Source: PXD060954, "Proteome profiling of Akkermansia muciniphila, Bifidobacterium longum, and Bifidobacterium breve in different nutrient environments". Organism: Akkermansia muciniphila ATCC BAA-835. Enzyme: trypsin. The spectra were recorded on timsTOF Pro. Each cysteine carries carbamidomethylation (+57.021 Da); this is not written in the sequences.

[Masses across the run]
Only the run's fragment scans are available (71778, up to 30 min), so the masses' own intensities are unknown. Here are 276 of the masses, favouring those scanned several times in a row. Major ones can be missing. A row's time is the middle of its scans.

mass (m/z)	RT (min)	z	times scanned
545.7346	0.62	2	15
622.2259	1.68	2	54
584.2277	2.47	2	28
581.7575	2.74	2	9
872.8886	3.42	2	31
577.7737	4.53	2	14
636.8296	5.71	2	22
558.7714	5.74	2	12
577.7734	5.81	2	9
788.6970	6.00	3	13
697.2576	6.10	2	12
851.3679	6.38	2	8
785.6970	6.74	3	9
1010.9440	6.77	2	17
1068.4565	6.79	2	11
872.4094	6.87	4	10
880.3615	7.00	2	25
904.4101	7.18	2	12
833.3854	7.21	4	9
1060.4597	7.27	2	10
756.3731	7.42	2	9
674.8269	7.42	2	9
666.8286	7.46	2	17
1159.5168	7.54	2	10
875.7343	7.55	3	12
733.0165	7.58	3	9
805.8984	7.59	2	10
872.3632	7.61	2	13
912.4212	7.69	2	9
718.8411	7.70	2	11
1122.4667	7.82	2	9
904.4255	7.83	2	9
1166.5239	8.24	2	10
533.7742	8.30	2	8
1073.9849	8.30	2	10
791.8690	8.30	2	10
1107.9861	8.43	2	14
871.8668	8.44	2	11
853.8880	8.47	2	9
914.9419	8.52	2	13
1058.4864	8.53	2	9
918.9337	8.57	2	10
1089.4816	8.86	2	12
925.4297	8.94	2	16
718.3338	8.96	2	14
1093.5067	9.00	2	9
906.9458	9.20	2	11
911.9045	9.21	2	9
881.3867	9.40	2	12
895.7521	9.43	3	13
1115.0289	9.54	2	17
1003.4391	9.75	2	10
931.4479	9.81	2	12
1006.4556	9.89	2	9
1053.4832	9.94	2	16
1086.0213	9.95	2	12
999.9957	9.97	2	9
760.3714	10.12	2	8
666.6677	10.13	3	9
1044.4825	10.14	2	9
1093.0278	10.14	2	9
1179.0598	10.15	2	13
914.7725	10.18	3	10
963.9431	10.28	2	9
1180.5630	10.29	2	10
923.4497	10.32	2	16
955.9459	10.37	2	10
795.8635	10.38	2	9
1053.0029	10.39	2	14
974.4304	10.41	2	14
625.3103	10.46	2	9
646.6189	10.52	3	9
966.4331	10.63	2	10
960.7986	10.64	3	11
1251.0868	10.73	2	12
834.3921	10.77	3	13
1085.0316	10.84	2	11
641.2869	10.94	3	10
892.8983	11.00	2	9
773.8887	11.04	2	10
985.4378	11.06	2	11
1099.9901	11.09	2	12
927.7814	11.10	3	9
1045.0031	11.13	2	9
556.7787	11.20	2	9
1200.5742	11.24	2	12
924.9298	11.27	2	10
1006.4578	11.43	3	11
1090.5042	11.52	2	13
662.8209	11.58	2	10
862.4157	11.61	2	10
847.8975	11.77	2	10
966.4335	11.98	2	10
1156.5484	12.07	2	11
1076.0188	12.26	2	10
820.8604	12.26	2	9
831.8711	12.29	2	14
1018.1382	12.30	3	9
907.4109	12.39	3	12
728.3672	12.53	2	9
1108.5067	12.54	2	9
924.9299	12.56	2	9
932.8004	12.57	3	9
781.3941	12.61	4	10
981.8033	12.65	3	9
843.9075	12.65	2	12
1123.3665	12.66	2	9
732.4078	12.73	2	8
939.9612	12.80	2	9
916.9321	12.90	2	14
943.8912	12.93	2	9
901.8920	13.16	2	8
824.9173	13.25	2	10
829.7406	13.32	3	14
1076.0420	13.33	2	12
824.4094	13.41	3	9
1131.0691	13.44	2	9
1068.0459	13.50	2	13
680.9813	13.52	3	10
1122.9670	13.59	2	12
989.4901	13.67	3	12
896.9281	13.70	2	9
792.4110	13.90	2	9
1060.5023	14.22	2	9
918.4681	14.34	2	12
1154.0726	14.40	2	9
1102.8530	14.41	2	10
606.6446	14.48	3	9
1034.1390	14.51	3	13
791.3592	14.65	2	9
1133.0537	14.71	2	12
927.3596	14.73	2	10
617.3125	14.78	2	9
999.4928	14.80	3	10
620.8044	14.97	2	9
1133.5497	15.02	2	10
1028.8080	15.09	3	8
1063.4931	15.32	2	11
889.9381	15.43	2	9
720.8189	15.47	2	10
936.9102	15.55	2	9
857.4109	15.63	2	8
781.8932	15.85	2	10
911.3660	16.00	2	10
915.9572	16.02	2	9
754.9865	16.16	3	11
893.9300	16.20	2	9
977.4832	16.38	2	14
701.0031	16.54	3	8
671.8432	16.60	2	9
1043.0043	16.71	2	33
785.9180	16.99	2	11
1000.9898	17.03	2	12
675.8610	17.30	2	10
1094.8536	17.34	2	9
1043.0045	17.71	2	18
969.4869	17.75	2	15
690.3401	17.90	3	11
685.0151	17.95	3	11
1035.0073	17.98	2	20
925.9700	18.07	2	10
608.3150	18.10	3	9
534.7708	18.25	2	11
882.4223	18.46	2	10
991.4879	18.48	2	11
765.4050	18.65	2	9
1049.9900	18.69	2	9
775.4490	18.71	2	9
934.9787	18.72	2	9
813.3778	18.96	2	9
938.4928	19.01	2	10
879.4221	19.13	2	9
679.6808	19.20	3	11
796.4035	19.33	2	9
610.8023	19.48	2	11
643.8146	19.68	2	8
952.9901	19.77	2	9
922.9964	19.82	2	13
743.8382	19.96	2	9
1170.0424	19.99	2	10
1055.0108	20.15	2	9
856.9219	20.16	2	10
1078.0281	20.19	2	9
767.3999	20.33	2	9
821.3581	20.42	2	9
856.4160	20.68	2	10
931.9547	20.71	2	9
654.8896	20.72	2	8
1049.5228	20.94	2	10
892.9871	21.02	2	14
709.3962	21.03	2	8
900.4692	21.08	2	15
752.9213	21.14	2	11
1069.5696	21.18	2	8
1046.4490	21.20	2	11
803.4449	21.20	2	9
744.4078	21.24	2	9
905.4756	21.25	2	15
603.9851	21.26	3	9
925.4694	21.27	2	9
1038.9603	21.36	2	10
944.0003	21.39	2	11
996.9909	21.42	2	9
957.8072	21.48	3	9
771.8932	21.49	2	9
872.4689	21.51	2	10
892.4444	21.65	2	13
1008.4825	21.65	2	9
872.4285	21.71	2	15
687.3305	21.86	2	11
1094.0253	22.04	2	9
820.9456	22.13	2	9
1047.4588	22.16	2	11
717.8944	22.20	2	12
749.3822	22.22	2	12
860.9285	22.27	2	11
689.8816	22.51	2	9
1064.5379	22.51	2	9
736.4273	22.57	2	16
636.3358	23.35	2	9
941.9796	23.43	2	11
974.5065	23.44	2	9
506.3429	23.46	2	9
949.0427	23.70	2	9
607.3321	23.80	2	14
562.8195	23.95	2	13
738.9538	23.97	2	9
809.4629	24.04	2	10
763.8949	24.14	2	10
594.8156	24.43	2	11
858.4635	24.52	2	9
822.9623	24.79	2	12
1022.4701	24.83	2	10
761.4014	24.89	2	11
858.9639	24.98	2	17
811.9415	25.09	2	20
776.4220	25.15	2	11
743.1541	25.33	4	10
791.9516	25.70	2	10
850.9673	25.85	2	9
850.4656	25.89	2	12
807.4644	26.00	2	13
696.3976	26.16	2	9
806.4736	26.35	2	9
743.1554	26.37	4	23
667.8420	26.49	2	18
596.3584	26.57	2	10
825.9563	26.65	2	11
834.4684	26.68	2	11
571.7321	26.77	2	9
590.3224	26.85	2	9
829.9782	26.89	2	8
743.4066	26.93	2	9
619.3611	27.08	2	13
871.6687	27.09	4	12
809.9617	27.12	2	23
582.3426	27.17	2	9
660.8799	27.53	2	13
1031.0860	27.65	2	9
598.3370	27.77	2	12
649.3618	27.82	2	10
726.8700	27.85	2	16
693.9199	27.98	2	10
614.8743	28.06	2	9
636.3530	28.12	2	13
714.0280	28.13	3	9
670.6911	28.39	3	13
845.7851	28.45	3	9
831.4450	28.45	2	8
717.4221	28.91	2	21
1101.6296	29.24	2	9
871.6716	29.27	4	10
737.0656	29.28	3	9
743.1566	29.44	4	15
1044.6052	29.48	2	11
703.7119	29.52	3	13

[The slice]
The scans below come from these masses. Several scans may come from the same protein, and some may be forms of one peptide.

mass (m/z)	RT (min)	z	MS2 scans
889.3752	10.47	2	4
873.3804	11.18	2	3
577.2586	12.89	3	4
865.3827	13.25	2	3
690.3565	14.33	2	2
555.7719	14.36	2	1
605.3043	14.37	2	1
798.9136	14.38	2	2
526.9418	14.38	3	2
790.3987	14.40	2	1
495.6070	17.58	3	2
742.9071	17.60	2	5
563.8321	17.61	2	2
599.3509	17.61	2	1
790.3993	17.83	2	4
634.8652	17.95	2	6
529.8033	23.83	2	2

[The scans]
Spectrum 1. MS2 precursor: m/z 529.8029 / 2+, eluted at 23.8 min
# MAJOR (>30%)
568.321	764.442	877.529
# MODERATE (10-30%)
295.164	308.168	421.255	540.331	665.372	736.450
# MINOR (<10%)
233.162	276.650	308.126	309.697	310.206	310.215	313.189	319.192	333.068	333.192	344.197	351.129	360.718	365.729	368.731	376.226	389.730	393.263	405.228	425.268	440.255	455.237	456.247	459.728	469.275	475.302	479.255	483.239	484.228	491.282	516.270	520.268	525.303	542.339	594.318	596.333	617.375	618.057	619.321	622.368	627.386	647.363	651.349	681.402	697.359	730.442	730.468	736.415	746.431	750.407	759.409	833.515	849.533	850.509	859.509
Labelled peaks:
764.44 → b7
568.32 → b5
877.53 → b8
665.37 → b6
421.26 → b4
308.17 → b3
736.45 → a7
295.16 → y2
491.28 → y4
849.53 → a8
333.19 → b6(2+)
455.24 → int(GHLF)
746.43 → b7-18
647.36 → b6-18
859.51 → b8-18
344.20 → int(FPV)
Putative peptide: LGHLFPVLY
Assignment confidence: 99%
Protein: Glycine dehydrogenase (decarboxylating) (gcvP, B2UNH4)

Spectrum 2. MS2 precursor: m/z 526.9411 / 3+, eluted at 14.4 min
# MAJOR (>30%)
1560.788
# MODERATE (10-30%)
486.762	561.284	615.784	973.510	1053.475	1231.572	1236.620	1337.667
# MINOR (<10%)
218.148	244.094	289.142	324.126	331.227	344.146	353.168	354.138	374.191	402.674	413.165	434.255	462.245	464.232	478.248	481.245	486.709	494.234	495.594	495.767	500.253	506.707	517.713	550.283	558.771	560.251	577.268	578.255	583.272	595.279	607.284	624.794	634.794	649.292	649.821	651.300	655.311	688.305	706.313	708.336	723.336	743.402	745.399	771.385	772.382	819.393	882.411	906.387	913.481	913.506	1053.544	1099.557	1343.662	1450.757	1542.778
Labelled peaks:
1236.62 → y12
561.28 → y5
1231.57 → b12-17
1337.67 → y13
615.78 → b12-18(2+)
289.14 → b5-18(2+)
624.79 → b12(2+)
913.51 → y9
578.26 → b5-17
558.77 → b11-17(2+)
723.34 → b7
706.31 → b7-17
550.28 → y11(2+)
354.14 → int(THD)
595.28 → b5
649.29 → b6-17
1343.66 → b13-18
708.34 → b14-17(2+)
244.09 → int(DAG)
462.25 → b4-18
1450.76 → y14
1099.56 → y11
344.15 → int(DDI)
218.15 → y2
577.27 → b5-18
413.17 → int(T(-h2o)VDD)
819.39 → b8-17
353.17 → b7-18(2+)
324.13 → int(HDA)
743.40 → y7
Putative peptide: QLTHDAGLT(-h2o)VDDIAK
Assignment confidence: 85%
Protein: Glycine dehydrogenase (decarboxylating) (gcvP, B2UNH4)

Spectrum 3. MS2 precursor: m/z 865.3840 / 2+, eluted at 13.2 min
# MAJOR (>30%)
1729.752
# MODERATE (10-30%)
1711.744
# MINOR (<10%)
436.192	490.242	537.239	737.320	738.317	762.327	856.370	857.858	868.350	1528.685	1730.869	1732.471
Labelled peaks:
1729.75 → precursor
1528.69 → y13
856.37 → precursor-18(2+)
436.19 → b4
537.24 → b5
868.35 → b8
737.32 → b7
490.24 → y3
Putative peptide: NSPHTAEMVSADEWR
Assignment confidence: 90%
Protein: Glycine dehydrogenase (decarboxylating) (gcvP, B2UNH4)

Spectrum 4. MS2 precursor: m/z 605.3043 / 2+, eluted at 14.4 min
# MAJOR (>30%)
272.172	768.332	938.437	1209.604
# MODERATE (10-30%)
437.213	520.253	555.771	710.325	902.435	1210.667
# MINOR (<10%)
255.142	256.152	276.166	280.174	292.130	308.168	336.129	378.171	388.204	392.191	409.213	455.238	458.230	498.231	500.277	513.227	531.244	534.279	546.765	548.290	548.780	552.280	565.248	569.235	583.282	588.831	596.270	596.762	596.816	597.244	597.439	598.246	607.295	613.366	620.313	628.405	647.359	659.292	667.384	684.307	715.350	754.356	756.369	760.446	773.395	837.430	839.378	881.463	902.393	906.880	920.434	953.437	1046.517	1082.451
Labelled peaks:
1209.60 → precursor
272.17 → y2
938.44 → b8
710.33 → b6
555.77 → y9(2+)
520.25 → y8(2+)
437.21 → b4
902.44 → y7
308.17 → b3
773.40 → y6
500.28 → y4
546.77 → y9-18(2+)
613.37 → y5
255.14 → y2-17
597.24 → b5
920.43 → b8-18
756.37 → y6-17
280.17 → a3
Putative peptide: VAHECILDPR
Assignment confidence: 99%
Protein: Glycine dehydrogenase (decarboxylating) (gcvP, B2UNH4)

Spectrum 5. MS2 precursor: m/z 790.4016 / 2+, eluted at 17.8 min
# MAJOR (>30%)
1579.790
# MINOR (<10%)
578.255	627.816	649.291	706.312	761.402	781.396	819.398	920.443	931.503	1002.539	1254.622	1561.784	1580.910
Labelled peaks:
1579.79 → precursor
578.26 → b5
649.29 → b6
1254.62 → y12
761.40 → y7
931.50 → y9
781.40 → precursor-18(2+)
706.31 → b7
920.44 → b9
1002.54 → y10
819.40 → b8
627.82 → y12(2+)
Putative peptide: (pyro)-QLTHDAGLTVDDIAK
Assignment confidence: 90%
Protein: Glycine dehydrogenase (decarboxylating) (gcvP, B2UNH4)

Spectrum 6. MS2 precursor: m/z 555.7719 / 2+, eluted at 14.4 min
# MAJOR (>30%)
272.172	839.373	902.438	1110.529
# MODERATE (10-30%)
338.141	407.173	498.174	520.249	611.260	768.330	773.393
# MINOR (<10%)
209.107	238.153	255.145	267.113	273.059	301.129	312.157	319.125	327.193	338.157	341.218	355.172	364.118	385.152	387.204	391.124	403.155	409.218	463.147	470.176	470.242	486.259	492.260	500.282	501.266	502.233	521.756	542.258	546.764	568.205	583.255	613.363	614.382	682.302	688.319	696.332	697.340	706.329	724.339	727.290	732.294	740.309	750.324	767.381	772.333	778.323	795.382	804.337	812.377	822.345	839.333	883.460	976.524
Relative to scan 4, the neutral mass is about 99.06 Da lighter. The peaks in common include that scan's y2, y4, y5, y6, y7 and y8(2+). Shifted by that mass: that scan's b3 to 209.11 (b2 here), b4 to 338.14 (b3 here), b5 to 498.17 (b4 here), b6 to 611.26 (b5 here), b8 to 839.37 (b7 here).
Labelled peaks:
272.17 → y2
839.37 → b7
1110.53 → precursor
902.44 → y7
498.17 → b4
611.26 → b5
338.14 → b3
773.39 → y6
520.25 → y8(2+)
209.11 → b2
255.15 → y2-17
724.34 → b6
706.33 → b6-18
546.76 → precursor-18(2+)
500.28 → y4
502.23 → int(CILD)
613.36 → y5
387.20 → y3
Putative peptide: AHECILDPR
Assignment confidence: 99%
Protein: Glycine dehydrogenase (decarboxylating) (gcvP, B2UNH4)

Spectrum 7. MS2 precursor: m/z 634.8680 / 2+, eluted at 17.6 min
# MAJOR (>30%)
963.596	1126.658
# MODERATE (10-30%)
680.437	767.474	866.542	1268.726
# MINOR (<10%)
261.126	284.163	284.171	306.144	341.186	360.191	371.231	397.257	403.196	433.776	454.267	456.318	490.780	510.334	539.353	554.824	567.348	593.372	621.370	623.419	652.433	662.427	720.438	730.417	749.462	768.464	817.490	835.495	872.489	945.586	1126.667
Labelled peaks:
963.60 → y9
1126.66 → y10
767.47 → y7
866.54 → y8
680.44 → y6
1268.73 → precursor
567.35 → int(PVSGLL)
284.17 → y2
945.59 → y9-18
510.33 → y4
623.42 → y5
454.27 → int(PVSGL)
306.14 → b3
403.20 → b4
397.26 → y3
360.19 → int(YPV)
749.46 → y7-18
433.78 → y8(2+)
872.49 → b9
554.82 → y10-18(2+)
Putative peptide: AAYPVSGLLIHK
Assignment confidence: 99%
Protein: Glycine dehydrogenase (decarboxylating) (gcvP, B2UNH4)

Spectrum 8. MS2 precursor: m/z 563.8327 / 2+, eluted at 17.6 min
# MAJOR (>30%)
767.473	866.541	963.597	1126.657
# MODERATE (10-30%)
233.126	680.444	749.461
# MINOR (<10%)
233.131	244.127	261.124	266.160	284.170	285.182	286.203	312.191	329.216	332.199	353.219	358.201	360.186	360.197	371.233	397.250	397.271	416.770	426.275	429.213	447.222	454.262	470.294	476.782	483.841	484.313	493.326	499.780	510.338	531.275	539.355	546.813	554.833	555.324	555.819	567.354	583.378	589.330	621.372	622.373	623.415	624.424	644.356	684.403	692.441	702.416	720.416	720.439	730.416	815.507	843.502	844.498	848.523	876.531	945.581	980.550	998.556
Against scan 7, the neutral mass is about 142.07 Da lighter. The peaks in common include that scan's y2, y3, y4, y5, y6, y7, y8 and y9. Shifted by that mass: scan 7's b4 to 261.12 (b2 here), b9 to 730.42 (b7 here).
Labelled peaks:
963.60 → y9
1126.66 → precursor
767.47 → y7
866.54 → y8
680.44 → y6
749.46 → y7-18
510.34 → y4
261.12 → b2
233.13 → a2
447.22 → b4
945.58 → y9-18
284.17 → y2
554.83 → precursor-18(2+)
397.25 → y3
360.20 → b3
843.50 → b8
730.42 → b7
454.26 → int(PVSGL)
555.32 → precursor-17(2+)
980.55 → b9
429.21 → b4-18
244.13 → int(VSG)
848.52 → y8-18
266.16 → y2-18
702.42 → a7
623.42 → y5
332.20 → a3
Putative peptide: YPVSGLLIHK
Assignment confidence: 99%
Protein: Glycine dehydrogenase (decarboxylating) (gcvP, B2UNH4)

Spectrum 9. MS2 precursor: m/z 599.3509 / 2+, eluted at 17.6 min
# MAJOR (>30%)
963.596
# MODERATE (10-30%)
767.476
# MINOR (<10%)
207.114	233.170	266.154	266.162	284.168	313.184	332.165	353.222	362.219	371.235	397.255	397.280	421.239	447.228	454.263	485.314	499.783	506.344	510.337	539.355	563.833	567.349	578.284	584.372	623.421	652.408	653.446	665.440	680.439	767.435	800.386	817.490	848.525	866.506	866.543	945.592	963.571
Against scan 7, the neutral mass is about 71.03 Da lighter. Recurring here: that scan's y2, y3, y4, y5, y6, y7, y8 and y9.
Labelled peaks:
963.60 → y9
767.48 → y7
866.54 → y8
680.44 → y6
945.59 → y9-18
510.34 → y4
284.17 → y2
563.83 → y10(2+)
567.35 → int(PVSGLL)
266.16 → y2-18
397.26 → y3
454.26 → int(PVSGL)
848.53 → y8-18
207.11 → a2
623.42 → y5
397.28 → int(GLLI)
Putative peptide: AYPVSGLLIHK
Assignment confidence: 99%
Protein: Glycine dehydrogenase (decarboxylating) (gcvP, B2UNH4)

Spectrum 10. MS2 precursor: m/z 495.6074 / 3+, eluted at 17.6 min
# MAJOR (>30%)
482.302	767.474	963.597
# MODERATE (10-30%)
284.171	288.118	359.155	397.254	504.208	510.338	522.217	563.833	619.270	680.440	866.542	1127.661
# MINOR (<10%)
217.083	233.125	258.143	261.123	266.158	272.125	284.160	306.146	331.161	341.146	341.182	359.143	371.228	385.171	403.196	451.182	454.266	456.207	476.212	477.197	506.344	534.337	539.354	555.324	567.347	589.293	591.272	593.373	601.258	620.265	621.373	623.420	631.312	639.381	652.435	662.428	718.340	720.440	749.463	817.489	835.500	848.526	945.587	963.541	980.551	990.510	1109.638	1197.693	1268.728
Against scan 7, the neutral mass is about 216.08 Da heavier. Shared peaks include that scan's y2, y3, y4, y5, y6, y7, y8 and y9. Moved by the same mass: scan 7's b3 to 522.22 (b5 here), b4 to 619.27 (b6 here).
Labelled peaks:
963.60 → y9
767.47 → y7
482.30 → y9(2+)
680.44 → y6
522.22 → b5
359.16 → b4
866.54 → y8
563.83 → y10(2+)
284.17 → y2
619.27 → b6
288.12 → b3
510.34 → y4
504.21 → b5-18
397.25 → y3
945.59 → y9-18
623.42 → y5
567.35 → int(PVSGLL)
1268.73 → y12
217.08 → b2
749.46 → y7-18
341.15 → b4-18
371.23 → int(SGLL)
1197.69 → y11
284.16 → int(PVS)
266.16 → y2-18
306.15 → int(AAY)
601.26 → b6-18
258.14 → int(SGL)
848.53 → y8-18
1109.64 → y10-17
261.12 → int(YP)
272.13 → int(EAA)
454.27 → int(PVSGL)
331.16 → a4
591.27 → a6
403.20 → int(AAYP)
341.18 → int(PVSG)
718.34 → b7
555.32 → y10-17(2+)
Putative peptide: SEAAYPVSGLLIHK
Assignment confidence: 99%
Protein: Glycine dehydrogenase (decarboxylating) (gcvP, B2UNH4)

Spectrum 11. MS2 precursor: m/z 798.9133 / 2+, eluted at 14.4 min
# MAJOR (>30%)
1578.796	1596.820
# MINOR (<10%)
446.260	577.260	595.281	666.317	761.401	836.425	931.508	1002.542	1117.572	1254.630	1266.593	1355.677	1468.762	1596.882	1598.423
Against scan 5, the neutral mass is about 17.02 Da heavier. Shared peaks include scan 5's y7, y9, y10 and y12. Shifted by that mass: that scan's b5 to 595.28, b6 to 666.32, b8 to 836.43.
Labelled peaks:
1596.82 → precursor
1355.68 → y13
1254.63 → y12
595.28 → b5
1002.54 → y10
666.32 → b6
446.26 → y4
1266.59 → b12
761.40 → y7
931.51 → y9
1117.57 → y11
836.43 → b8
1468.76 → y14
Putative peptide: QLTHDAGLTVDDIAK
Assignment confidence: 90%
Protein: Glycine dehydrogenase (decarboxylating) (gcvP, B2UNH4)

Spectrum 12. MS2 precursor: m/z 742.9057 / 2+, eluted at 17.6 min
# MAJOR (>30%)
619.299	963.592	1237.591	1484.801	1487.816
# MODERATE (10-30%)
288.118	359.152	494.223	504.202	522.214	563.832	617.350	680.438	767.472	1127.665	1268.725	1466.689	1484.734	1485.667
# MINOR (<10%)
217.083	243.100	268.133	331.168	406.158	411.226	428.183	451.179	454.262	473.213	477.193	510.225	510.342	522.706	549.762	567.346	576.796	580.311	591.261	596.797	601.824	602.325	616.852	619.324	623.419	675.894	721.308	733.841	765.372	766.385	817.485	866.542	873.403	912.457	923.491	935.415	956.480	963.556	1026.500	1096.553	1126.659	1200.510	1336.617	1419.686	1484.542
The same neutral mass as scan 10, in a different charge state and at about the same time. Shared peaks include that scan's y4, y5, y6, y7, y8, y9, y10(2+) and y12.
Labelled peaks:
963.59 → y9
1484.80 → precursor
359.15 → b4
522.21 → b5
494.22 → a5
288.12 → b3
563.83 → y10(2+)
767.47 → y7
504.20 → b5-18
1268.73 → y12
680.44 → y6
866.54 → y8
1126.66 → y10
217.08 → b2
567.35 → int(PVSGLL)
510.34 → y4
454.26 → int(PVSGL)
623.42 → y5
Putative peptide: SEAAYPVSGLLIHK
Assignment confidence: 99%
Protein: Glycine dehydrogenase (decarboxylating) (gcvP, B2UNH4)
Looks chimeric with: FVPNNFYIADQR/2 at m/z 742.37, with y5 602.33, y7 912.46, y8 1026.50, y10 1237.59

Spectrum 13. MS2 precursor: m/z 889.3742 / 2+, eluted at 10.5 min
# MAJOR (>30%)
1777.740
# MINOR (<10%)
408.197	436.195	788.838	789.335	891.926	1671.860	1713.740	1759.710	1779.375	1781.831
Labelled peaks:
1777.74 → precursor
789.34 → y13(2+) M+1
788.84 → y13(2+)
436.20 → b4
408.20 → a4
Putative peptide: NSPHTAEM(ox)VSADEW(diox)R
Assignment confidence: 35%
Protein: Glycine dehydrogenase (decarboxylating) (gcvP, B2UNH4), if the peptide is right

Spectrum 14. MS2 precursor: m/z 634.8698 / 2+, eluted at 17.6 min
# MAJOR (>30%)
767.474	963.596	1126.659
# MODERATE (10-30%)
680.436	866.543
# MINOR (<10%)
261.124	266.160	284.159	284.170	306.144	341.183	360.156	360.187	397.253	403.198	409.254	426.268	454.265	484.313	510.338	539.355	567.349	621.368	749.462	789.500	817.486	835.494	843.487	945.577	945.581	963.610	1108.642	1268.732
Same precursor as scan 7 and at about the same time. The peaks in common include scan 7's b4, y2, y3, y4, y7, y8, y9 and y10.
Labelled peaks:
963.60 → y9
767.47 → y7
1126.66 → y10
866.54 → y8
1268.73 → precursor
567.35 → int(PVSGLL)
284.17 → y2
945.58 → y9-18
1108.64 → y10-18
397.25 → y3
306.14 → b3
403.20 → b4
510.34 → y4
454.27 → int(PVSGL)
261.12 → int(YP)
284.16 → int(PVS)
749.46 → y7-18
266.16 → y2-18
341.18 → int(PVSG)
Putative peptide: AAYPVSGLLIHK
Assignment confidence: 99%
Protein: Glycine dehydrogenase (decarboxylating) (gcvP, B2UNH4)

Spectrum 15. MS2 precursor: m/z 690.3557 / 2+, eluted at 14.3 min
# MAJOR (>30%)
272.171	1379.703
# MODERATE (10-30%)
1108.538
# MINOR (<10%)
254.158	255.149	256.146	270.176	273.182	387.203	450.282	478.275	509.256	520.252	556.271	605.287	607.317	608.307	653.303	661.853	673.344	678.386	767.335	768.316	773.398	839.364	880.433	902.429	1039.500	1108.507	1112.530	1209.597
Relative to scan 4, this peptide measures about 170.10 Da heavier. Shared peaks include that scan's y2, y6, y7 and y8(2+). Shifted by that mass: that scan's b3 to 478.28 (b5 here), b4 to 607.32 (b6 here), b6 to 880.43 (b8 here), b8 to 1108.54 (b10 here).
Labelled peaks:
1379.70 → precursor
272.17 → y2
1108.54 → b10
773.40 → y6
1209.60 → y10
478.28 → b5
902.43 → y7
607.32 → b6
880.43 → b8
450.28 → a5
1039.50 → y8
661.85 → y11(2+)
270.18 → b3
255.15 → y2-17
520.25 → y8(2+)
387.20 → y3
Putative peptide: GLVAHECILDPR
Assignment confidence: 99%
Protein: Glycine dehydrogenase (decarboxylating) (gcvP, B2UNH4)

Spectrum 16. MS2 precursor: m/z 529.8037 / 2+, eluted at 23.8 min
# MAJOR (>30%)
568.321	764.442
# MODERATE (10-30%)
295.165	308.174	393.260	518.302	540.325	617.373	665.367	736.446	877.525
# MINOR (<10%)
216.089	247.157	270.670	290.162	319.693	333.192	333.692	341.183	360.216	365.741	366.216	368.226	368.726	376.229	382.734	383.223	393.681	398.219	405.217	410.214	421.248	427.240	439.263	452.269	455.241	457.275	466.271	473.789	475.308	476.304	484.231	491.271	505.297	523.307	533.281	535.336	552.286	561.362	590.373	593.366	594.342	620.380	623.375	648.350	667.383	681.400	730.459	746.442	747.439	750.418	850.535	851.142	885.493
The same precursor as scan 1 and at about the same time. Recurring here: scan 1's b3, b4, b5, b6, b6(2+), b7, b8 and y2.
Labelled peaks:
568.32 → b5
764.44 → b7
877.53 → b8
665.37 → b6
540.33 → a5
295.17 → y2
308.17 → b3
736.45 → a7
393.26 → a4
421.25 → b4
398.22 → int(HLF)
439.26 → b8(2+)
455.24 → int(GHLF)
457.28 → int(LFPV)
290.16 → b3-18
333.19 → b6(2+)
746.44 → b7-18
Putative peptide: LGHLFPVLY
Assignment confidence: 98%
Protein: Glycine dehydrogenase (decarboxylating) (gcvP, B2UNH4)

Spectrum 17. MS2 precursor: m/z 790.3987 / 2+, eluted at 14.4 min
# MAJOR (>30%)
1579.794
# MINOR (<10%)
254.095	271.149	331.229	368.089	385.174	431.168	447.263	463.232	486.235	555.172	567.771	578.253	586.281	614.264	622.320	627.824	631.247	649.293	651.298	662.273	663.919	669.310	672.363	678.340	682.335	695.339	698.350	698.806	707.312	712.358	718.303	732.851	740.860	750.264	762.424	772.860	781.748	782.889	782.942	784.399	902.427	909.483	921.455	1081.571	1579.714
Same precursor as scan 5, but 3 min earlier. Recurring here: scan 5's b5, b6 and y12(2+).
Labelled peaks:
1579.79 → precursor
578.25 → b5
627.82 → y12(2+)
331.23 → y3
649.29 → b6
902.43 → b9-18
567.77 → b11(2+)
678.34 → y13(2+)
463.23 → b4
Putative peptide: (pyro)-QLTHDAGLTVDDIAK
Assignment confidence: 90%
Protein: Glycine dehydrogenase (decarboxylating) (gcvP, B2UNH4)

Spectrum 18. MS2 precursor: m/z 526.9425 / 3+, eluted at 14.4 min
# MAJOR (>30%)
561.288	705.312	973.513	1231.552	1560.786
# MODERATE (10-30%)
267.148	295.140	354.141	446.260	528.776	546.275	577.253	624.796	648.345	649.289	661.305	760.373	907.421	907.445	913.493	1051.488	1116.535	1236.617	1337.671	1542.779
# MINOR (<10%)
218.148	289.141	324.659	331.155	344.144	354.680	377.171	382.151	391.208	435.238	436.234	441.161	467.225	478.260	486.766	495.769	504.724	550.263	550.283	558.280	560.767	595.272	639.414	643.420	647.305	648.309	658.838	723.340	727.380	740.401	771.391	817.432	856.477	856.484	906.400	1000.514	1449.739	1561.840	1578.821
The same precursor as scan 2 and at about the same time. Recurring here: scan 2's b7, b12(2+), y2, y5, y9, y11(2+), y12 and y13.
Labelled peaks:
1231.55 → b12-17
561.29 → y5
913.49 → y9
1236.62 → y12
1116.54 → b11-17
1337.67 → y13
446.26 → y4
624.80 → b12(2+)
649.29 → b6-17
354.14 → int(THD)
1000.51 → b10-18
558.28 → b11-18(2+)
550.28 → y11(2+)
723.34 → b7
218.15 → y2
856.48 → y8
289.14 → b5-18(2+)
344.14 → int(DDI)
324.66 → b6-18(2+)
648.31 → b6-18
467.23 → int(LTHD)
Putative peptide: QLTHDAGLT(-h2o)VDDIAK
Assignment confidence: 85%
Protein: Glycine dehydrogenase (decarboxylating) (gcvP, B2UNH4)

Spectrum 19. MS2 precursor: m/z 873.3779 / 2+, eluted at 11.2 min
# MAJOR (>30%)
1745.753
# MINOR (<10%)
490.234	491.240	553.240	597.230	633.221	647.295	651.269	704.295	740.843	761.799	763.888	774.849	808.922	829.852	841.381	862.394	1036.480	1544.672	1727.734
Labelled peaks:
1745.75 → precursor
1544.67 → y13
841.38 → precursor-64(2+)
490.23 → y3
862.39 → y7
Putative peptide: NSPHTAEM(ox)VSADEWR
Assignment confidence: 60%
Protein: Glycine dehydrogenase (decarboxylating) (gcvP, B2UNH4), if the peptide is right

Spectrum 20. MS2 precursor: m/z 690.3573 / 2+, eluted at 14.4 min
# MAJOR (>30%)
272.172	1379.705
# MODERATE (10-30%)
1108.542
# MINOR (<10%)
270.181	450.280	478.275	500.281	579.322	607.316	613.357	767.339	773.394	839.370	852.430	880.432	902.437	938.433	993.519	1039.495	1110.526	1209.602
Same precursor as scan 15 and at about the same time. The peaks in common include scan 15's b6, b8, b10, y2, y6, y7, y8 and y10.
Labelled peaks:
1379.71 → precursor
272.17 → y2
1108.54 → b10
767.34 → b7
1039.50 → y8
607.32 → b6
478.28 → b5
1110.53 → y9
902.44 → y7
1209.60 → y10
880.43 → b8
773.39 → y6
450.28 → a5
500.28 → y4
270.18 → b3
993.52 → b9
579.32 → a6
Putative peptide: GLVAHECILDPR
Assignment confidence: 99%
Protein: Glycine dehydrogenase (decarboxylating) (gcvP, B2UNH4)

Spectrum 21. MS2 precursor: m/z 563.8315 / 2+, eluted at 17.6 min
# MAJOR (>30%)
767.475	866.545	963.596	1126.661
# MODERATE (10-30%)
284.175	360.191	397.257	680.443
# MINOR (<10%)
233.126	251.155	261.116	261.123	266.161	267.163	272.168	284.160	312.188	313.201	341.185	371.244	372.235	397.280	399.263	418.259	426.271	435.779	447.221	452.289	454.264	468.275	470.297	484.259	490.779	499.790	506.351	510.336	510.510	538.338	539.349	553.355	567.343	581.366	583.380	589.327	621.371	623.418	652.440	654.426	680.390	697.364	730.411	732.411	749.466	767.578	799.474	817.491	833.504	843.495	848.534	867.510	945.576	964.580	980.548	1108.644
The same precursor as scan 8 and at about the same time. The peaks in common include scan 8's y2, y3, y4, y5, y6, y7, y8 and y9.
Labelled peaks:
963.60 → y9
1126.66 → precursor
767.48 → y7
866.55 → y8
680.44 → y6
284.18 → y2
360.19 → b3
397.26 → y3
730.41 → b7
261.12 → b2
843.50 → b8
945.58 → y9-18
490.78 → b9(2+)
623.42 → y5
848.53 → y8-18
749.47 → y7-18
447.22 → b4
980.55 → b9
233.13 → a2
454.26 → int(PVSGL)
266.16 → y2-18
510.34 → y4
397.28 → int(GLLI)
284.16 → int(PVS)
Putative peptide: YPVSGLLIHK
Assignment confidence: 99%
Protein: Glycine dehydrogenase (decarboxylating) (gcvP, B2UNH4)

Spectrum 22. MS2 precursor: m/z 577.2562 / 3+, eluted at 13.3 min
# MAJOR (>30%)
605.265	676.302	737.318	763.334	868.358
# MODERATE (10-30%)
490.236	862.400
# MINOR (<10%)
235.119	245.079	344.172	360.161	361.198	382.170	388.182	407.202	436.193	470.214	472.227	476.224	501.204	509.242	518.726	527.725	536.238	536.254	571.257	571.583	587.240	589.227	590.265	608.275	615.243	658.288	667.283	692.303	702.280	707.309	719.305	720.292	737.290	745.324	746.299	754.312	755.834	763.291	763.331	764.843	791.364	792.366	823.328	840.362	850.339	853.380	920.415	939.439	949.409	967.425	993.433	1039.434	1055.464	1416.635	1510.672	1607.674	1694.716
The same neutral mass as scan 3, at another charge and at about the same time. The peaks in common include scan 3's b4, b7, b8 and y3.
Labelled peaks:
763.33 → y6
737.32 → b7
868.36 → b8
605.27 → y4
676.30 → y5
862.40 → y7
490.24 → y3
720.29 → b7-17
608.28 → b6
967.43 → b9
361.20 → y2
840.36 → a8
745.32 → y6-18
590.27 → b6-18
667.28 → int(PHTAEM)
518.73 → b10-18(2+)
764.84 → y13(2+)
719.31 → b7-18
360.16 → b7-18(2+)
344.17 → y2-17
382.17 → y6(2+)
436.19 → b4
755.83 → y13-18(2+)
949.41 → b9-18
472.23 → y3-18
571.26 → precursor-18(3+)
658.29 → y5-18
407.20 → int(PHTA)
993.43 → y8
1510.67 → y13-18
571.58 → precursor-17(3+)
235.12 → int(PH)
707.31 → y12-18(2+)
Putative peptide: NSPHTAEMVSADEWR
Assignment confidence: 99%
Protein: Glycine dehydrogenase (decarboxylating) (gcvP, B2UNH4)

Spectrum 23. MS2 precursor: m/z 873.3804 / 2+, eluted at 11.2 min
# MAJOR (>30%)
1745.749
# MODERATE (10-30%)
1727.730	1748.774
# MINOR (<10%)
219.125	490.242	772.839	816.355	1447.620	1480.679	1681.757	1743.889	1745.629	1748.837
Labelled peaks:
1745.75 → precursor
772.84 → y13(2+)
1447.62 → y12
1480.68 → y13-64
490.24 → y3
816.36 → y14(2+)
Putative peptide: NSPHTAEM(ox)VSADEWR
Assignment confidence: 90%
Protein: Glycine dehydrogenase (decarboxylating) (gcvP, B2UNH4)

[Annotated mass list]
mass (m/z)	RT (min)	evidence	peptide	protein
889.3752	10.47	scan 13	NSPHTAEM(ox)VSADEW(diox)R (only a guess)	gcvP, if the peptide is right
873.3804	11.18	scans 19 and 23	NSPHTAEM(ox)VSADEWR	gcvP
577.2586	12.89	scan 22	NSPHTAEMVSADEWR	gcvP
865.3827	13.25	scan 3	NSPHTAEMVSADEWR	gcvP
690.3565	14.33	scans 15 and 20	GLVAHECILDPR	gcvP
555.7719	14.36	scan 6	AHECILDPR	gcvP
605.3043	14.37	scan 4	VAHECILDPR	gcvP
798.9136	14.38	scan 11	QLTHDAGLTVDDIAK	gcvP
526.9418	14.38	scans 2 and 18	QLTHDAGLT(-h2o)VDDIAK	gcvP
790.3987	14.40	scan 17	(pyro)-QLTHDAGLTVDDIAK	gcvP
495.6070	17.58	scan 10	SEAAYPVSGLLIHK	gcvP
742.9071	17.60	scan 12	SEAAYPVSGLLIHK	gcvP
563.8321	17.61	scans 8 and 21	YPVSGLLIHK	gcvP
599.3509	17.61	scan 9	AYPVSGLLIHK	gcvP
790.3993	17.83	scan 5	(pyro)-QLTHDAGLTVDDIAK	gcvP
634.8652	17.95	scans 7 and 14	AAYPVSGLLIHK	gcvP
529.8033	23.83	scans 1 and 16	LGHLFPVLY	gcvP

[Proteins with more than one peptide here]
- Scans 1, 2, 3, 4, 5, 6, 7, 8, 9, 10, 11, 12, 14, 15, 16, 17, 18, 20, 21, 22 and 23: 10 peptides of Glycine dehydrogenase (decarboxylating) (gcvP, B2UNH4). These scans cover residues 779-787, 792-818, 882-896 and 902-915 of its 948 residues. Scans 13 and 19 may belong here too.